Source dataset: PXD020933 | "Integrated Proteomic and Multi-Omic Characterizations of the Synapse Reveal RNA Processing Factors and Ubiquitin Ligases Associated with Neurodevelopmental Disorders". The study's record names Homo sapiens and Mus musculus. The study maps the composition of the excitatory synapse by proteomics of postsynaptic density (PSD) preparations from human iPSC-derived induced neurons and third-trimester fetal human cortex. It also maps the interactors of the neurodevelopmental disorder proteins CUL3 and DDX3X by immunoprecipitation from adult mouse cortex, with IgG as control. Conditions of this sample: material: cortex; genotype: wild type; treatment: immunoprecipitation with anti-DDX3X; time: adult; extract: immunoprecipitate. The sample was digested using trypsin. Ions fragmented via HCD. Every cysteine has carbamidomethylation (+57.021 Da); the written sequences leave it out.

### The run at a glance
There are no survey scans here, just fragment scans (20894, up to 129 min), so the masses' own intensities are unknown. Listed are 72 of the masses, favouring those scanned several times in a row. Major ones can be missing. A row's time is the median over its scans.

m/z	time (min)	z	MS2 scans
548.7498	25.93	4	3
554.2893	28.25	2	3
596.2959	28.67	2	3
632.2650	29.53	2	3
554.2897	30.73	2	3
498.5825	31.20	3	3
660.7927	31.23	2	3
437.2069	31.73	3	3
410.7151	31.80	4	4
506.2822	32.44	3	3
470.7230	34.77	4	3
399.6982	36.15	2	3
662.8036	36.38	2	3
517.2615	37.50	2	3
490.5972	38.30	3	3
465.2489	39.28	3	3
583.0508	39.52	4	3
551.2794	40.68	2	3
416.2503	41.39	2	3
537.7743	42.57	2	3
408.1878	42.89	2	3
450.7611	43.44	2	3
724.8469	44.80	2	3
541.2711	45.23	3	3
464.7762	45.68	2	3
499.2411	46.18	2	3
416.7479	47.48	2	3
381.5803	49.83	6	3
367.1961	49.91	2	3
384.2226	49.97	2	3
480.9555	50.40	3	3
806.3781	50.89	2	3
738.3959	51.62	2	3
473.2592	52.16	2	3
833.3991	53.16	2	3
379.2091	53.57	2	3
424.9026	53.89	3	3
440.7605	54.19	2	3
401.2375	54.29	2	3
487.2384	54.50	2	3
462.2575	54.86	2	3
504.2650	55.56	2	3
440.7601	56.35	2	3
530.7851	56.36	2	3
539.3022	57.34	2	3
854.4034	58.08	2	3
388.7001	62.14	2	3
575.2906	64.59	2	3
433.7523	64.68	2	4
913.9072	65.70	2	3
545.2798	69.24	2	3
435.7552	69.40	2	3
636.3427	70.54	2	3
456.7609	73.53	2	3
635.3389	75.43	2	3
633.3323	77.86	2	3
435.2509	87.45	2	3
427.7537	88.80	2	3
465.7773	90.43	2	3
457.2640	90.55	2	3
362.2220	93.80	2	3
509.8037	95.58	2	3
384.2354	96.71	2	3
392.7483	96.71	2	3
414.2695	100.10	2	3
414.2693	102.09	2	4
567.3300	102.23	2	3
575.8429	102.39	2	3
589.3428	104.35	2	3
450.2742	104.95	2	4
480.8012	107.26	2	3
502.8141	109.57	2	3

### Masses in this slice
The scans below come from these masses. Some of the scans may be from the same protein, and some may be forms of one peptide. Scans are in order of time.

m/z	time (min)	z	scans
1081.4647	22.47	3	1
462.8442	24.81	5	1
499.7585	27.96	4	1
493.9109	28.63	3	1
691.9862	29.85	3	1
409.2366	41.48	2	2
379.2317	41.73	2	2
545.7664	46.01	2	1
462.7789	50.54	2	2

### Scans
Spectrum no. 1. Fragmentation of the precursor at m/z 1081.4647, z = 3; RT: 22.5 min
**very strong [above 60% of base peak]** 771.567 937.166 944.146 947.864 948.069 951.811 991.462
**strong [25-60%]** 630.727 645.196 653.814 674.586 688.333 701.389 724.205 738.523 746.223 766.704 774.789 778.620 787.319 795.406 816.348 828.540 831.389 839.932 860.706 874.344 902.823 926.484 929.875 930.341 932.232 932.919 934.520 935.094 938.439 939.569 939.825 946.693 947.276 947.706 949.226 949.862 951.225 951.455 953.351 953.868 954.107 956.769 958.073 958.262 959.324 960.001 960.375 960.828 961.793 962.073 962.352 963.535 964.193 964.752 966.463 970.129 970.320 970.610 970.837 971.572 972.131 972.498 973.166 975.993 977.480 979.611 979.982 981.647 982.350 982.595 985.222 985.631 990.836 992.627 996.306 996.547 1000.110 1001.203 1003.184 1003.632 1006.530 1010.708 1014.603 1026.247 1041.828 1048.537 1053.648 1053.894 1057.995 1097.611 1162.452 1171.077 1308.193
Peak annotations: none made
Suggested sequence: no confident match

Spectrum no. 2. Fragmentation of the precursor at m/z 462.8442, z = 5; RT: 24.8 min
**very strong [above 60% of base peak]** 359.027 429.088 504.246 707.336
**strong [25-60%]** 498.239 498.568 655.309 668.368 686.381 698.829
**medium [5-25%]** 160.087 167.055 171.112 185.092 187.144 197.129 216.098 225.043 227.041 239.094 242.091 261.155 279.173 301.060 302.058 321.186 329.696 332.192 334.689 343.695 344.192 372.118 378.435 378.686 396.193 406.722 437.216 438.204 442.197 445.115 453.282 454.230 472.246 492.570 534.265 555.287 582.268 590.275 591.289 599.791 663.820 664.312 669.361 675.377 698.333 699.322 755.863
Peak annotations: {"185.092": "internal-PS", "216.098": "b_2", "261.155": "y_2", "332.192": "y_3", "334.689": "b_6-18(2+)", "343.695": "b_6(2+)", "344.192": "b_3", "406.722": "y_7(2+)", "472.246": "b_4", "504.246": "y_13(3+)", "599.791": "y_10(2+)", "655.309": "y_11-17(2+)", "663.820": "y_11(2+)", "668.368": "b_6-18", "669.361": "b_6-17", "675.377": "y_6", "686.381": "b_6", "698.333": "y_12-18(2+)", "698.829": "y_12-17(2+)", "707.336": "y_12(2+)", "755.863": "y_13(2+)"}
Suggested sequence: SQKQITIPSQEQEHSQKANK with an M+1 precursor [0.99]

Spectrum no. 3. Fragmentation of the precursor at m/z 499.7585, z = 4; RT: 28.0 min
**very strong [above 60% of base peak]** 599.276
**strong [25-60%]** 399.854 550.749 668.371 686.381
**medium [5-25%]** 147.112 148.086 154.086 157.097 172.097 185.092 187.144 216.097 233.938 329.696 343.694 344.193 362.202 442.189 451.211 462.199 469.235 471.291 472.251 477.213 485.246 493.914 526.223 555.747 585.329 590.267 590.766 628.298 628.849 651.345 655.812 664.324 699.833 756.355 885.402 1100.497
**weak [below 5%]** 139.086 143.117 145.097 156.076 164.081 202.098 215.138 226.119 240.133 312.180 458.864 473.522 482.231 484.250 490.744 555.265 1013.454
Peak annotations: {"147.112": "y_1", "157.097": "internal-PS-28", "185.092": "internal-PS", "187.144": "internal-IT-28", "215.138": "internal-IT", "216.097": "b_2", "343.694": "b_6(2+)", "344.193": "b_3", "362.202": "y_3", "399.854": "y_10(3+)", "442.189": "internal-PSQE", "471.291": "internal-KQIT", "472.251": "b_4", "482.231": "y_4-17", "550.749": "y_9(2+)", "585.329": "b_5", "590.267": "y_10-18(2+)", "590.766": "y_10-17(2+)", "599.276": "y_10(2+)", "628.298": "y_5", "655.812": "y_11(2+)", "668.371": "b_6-18", "686.381": "b_6", "756.355": "y_6", "885.402": "y_7", "1013.454": "y_8", "1100.497": "y_9"}
Suggested sequence: SQKQITIPSQEQEHSQK [0.99]

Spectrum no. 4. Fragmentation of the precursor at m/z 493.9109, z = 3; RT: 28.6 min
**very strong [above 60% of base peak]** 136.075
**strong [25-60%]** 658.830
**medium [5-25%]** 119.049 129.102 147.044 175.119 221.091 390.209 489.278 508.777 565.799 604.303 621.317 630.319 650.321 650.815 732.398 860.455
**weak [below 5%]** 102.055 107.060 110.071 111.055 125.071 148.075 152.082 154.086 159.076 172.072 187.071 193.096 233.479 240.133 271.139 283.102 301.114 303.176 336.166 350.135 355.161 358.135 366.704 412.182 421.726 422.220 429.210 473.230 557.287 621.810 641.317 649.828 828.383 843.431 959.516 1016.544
Peak annotations: {"102.055": "imm. E", "136.075": "imm. Y", "159.076": "internal-GE-28", "172.072": "internal-NG", "175.119": "y_1", "187.071": "internal-GE", "193.096": "a_2", "221.091": "b_2", "271.139": "internal-NGV", "283.102": "internal-GEN-18", "301.114": "internal-GEN", "303.176": "y_2", "350.135": "b_3", "358.135": "internal-GENG", "366.704": "y_6(2+)", "390.209": "y_3", "421.726": "y_7-18(2+)", "422.220": "y_7-17(2+)", "489.278": "y_4", "508.777": "y_9(2+)", "557.287": "y_10-17(2+)", "565.799": "y_10(2+)", "604.303": "y_5", "621.317": "y_11-18(2+)", "621.810": "y_11-17(2+)", "630.319": "y_11(2+)", "649.828": "y_12-18(2+)", "650.321": "y_12-17(2+)", "658.830": "y_12(2+)", "732.398": "y_6", "843.431": "y_7-17", "860.455": "y_7", "959.516": "y_8", "1016.544": "y_9"}
Suggested sequence: YGENGVQKDVSQR [0.99]

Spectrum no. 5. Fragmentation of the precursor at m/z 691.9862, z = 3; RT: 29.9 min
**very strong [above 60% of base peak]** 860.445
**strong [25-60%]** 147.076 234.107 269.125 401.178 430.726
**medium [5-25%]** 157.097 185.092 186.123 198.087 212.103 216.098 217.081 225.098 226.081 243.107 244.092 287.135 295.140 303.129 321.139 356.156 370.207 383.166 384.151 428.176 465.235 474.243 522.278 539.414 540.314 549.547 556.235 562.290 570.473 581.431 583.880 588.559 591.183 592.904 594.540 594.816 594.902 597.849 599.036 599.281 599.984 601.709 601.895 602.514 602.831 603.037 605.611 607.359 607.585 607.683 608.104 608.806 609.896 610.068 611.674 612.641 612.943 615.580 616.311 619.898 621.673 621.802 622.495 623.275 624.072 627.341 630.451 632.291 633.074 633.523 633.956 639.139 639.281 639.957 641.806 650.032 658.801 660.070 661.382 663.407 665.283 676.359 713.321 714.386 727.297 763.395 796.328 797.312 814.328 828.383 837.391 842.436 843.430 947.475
Peak annotations: {"147.076": "y_1", "216.098": "y_2-18", "217.081": "y_2-17", "234.107": "y_2", "269.125": "b_3-18", "287.135": "b_3", "303.129": "y_3-18", "321.139": "y_3", "356.156": "internal-GNSP", "370.207": "internal-PSGK", "383.166": "b_4-18", "384.151": "b_4-17", "401.178": "b_4", "428.176": "internal-PSQD", "430.726": "y_9(2+)", "465.235": "y_10-18(2+)", "474.243": "y_10(2+)", "540.314": "internal-PSGKGI", "556.235": "internal-PSQDQ", "676.359": "y_7", "713.321": "b_7", "763.395": "y_8", "828.383": "y_17-18(2+)", "837.391": "y_17(2+)", "842.436": "y_9-18", "843.430": "y_9-17", "860.445": "y_9", "947.475": "y_10"}
Suggested sequence: GTQNPSQDQGNSPSGKGISSQ [0.80]; else GTQNPSQDQGNSPSGKGLSSQ [0.15]

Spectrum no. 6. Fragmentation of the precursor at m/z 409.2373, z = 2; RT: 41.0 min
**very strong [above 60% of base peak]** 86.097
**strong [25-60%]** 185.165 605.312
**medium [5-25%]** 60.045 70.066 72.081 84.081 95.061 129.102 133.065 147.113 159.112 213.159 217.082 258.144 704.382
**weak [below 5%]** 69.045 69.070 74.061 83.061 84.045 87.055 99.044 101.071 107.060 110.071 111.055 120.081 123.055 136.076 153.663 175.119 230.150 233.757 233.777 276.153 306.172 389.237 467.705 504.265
Peak annotations: {"72.081": "imm. V", "74.061": "imm. T", "84.045": "imm. E-18", "84.081": "imm. K-17", "86.097": "imm. L/I", "129.102": "y_1-18", "147.113": "y_1", "185.165": "a_2", "213.159": "b_2", "217.082": "internal-DT", "258.144": "y_2-18", "276.153": "y_2", "389.237": "y_3", "605.312": "y_5", "704.382": "y_6"}
Suggested sequence: LVDTIEK [0.75]

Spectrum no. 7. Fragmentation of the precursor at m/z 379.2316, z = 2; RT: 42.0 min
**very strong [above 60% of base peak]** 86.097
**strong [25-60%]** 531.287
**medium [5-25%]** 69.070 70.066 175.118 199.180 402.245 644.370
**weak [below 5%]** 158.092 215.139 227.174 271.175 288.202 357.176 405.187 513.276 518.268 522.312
Peak annotations: {"86.097": "imm. L/I", "158.092": "y_1-17", "175.118": "y_1", "199.180": "a_2", "227.174": "b_2", "271.175": "y_2-17", "288.202": "y_2", "357.176": "internal-LGAD", "513.276": "y_5-18", "531.287": "y_5", "644.370": "y_6"}
Suggested sequence: ILGADLR [0.35]; else IIGADLR [0.35]

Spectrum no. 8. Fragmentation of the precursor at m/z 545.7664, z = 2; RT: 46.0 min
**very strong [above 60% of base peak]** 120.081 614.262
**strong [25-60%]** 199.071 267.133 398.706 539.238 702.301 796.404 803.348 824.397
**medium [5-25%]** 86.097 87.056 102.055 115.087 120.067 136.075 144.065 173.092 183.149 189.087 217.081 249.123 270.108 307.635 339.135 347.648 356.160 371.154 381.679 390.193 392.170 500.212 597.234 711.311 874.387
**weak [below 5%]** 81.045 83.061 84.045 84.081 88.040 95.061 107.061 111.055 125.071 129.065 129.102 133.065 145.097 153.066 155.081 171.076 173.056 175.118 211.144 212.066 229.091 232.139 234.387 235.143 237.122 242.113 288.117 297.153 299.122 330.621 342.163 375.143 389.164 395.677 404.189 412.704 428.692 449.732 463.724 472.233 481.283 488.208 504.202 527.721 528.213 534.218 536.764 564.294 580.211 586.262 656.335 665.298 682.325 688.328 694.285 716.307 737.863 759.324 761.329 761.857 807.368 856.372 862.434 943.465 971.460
Peak annotations: {"86.097": "imm. L/I", "87.056": "a_1", "88.040": "imm. D", "102.055": "y_1-18", "120.067": "y_1", "120.081": "imm. F", "183.149": "internal-PL-28", "211.144": "internal-PL", "212.066": "b_2-17", "229.091": "b_2", "249.123": "y_2-18", "267.133": "y_2", "299.122": "b_5-17(2+)", "307.635": "b_5(2+)", "347.648": "b_6-17(2+)", "356.160": "b_6(2+)", "404.189": "b_7-17(2+)", "412.704": "b_7(2+)", "481.283": "internal-RNPL", "500.212": "b_4", "536.764": "prec-18(2+)", "586.262": "a_5", "597.234": "b_5-17", "614.262": "b_5", "694.285": "b_6-17", "711.311": "b_6", "796.404": "a_7", "807.368": "b_7-17", "824.397": "b_7", "862.434": "y_7", "943.465": "a_8", "971.460": "b_8"}
Suggested sequence: NNDRNPLFT [0.98]

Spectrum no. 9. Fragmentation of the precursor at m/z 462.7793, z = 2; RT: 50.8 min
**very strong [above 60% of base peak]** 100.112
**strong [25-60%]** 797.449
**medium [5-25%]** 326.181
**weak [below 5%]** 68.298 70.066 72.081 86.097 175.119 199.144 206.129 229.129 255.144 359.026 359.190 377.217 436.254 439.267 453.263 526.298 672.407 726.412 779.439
Peak annotations: {"72.081": "imm. V", "86.097": "imm. L/I", "199.144": "b_2", "255.144": "y_4-17(2+)", "526.298": "y_4", "726.412": "y_6"}
Suggested sequence: VVTVHLEK [0.35]

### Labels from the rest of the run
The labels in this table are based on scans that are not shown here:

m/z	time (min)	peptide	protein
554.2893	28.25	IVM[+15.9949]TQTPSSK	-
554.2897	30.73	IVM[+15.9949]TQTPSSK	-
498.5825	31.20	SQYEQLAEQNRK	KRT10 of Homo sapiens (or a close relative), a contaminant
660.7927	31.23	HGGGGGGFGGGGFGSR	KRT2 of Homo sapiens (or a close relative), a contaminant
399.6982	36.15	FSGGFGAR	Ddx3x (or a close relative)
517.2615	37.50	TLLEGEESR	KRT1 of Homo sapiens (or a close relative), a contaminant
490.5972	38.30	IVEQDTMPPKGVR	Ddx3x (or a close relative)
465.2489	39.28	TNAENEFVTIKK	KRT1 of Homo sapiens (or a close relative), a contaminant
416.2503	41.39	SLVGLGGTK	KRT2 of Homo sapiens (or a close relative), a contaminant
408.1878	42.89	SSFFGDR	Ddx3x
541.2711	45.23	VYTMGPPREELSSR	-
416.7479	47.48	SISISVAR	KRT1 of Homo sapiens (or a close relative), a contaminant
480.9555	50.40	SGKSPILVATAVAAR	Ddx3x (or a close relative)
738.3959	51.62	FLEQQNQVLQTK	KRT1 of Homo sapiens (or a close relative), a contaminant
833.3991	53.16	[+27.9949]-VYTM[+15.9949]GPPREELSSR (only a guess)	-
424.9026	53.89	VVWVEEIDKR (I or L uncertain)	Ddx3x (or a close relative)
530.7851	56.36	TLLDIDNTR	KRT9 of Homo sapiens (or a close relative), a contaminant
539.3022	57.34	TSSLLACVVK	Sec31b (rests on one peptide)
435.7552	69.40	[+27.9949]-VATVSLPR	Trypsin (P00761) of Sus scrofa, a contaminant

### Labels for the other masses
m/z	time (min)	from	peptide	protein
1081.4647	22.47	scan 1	unknown	-
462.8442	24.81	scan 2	SQKQITIPSQEQEHSQKANK with an M+1 precursor	SEMG1
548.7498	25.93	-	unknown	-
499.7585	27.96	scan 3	SQKQITIPSQEQEHSQK	SEMG1
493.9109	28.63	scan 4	YGENGVQKDVSQR	SEMG1
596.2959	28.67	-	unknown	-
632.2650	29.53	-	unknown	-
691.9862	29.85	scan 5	GTQNPSQDQGNSPSGKGISSQ (I or L uncertain)	SEMG1 (or a close relative)
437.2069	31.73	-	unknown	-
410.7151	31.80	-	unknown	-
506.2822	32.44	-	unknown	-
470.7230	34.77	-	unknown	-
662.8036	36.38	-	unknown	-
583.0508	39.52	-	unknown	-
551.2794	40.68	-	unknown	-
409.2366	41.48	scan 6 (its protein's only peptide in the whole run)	LVDTIEK (uncertain)	GBP4, if the peptide is right (rests on one peptide)
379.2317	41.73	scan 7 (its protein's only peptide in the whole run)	ILGADLR (only a guess)	Lcmt2, if the peptide is right (rests on one peptide)
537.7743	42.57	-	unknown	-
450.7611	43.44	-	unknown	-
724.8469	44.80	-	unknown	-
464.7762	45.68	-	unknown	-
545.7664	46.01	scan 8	NNDRNPLFT	SEMG1
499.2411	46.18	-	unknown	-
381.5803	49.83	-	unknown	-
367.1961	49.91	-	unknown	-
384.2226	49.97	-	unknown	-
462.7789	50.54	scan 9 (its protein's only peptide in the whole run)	VVTVHLEK (only a guess)	Nudc, if the peptide is right (rests on one peptide)
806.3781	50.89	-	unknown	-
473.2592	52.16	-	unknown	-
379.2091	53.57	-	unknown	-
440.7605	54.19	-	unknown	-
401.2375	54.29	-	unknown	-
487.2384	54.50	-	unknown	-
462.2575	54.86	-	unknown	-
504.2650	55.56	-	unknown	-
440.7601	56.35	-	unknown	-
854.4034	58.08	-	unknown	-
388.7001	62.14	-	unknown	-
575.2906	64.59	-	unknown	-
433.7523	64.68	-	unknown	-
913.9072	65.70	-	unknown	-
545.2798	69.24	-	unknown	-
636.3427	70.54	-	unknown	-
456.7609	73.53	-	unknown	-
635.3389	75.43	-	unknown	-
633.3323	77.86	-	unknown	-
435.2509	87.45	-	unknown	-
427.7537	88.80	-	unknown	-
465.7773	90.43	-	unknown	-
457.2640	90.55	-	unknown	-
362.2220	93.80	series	probably a PEG-type polymer or detergent, one of a series 44.026 Da apart in neutral mass	-
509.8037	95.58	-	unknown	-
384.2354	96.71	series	probably a PEG-type polymer or detergent, one of a series 44.026 Da apart in neutral mass	-
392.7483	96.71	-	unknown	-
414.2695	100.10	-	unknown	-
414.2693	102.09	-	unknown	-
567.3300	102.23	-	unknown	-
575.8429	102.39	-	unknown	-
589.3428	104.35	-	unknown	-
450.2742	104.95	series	probably a PEG-type polymer or detergent, one of a series 44.026 Da apart in neutral mass	-
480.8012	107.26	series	probably a PEG-type polymer or detergent, one of a series 44.026 Da apart in neutral mass	-
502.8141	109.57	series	probably a PEG-type polymer or detergent, one of a series 44.026 Da apart in neutral mass	-

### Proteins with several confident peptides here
- Scans 2, 3, 4, 5 and 8: 5 peptides of Semenogelin-1 (SEMG1, P04279, Homo sapiens). These scans cover residues 138-158, 326-345, 360-372 and 454-462 of its 462 residues. 1 of the peptides could also come from a close relative.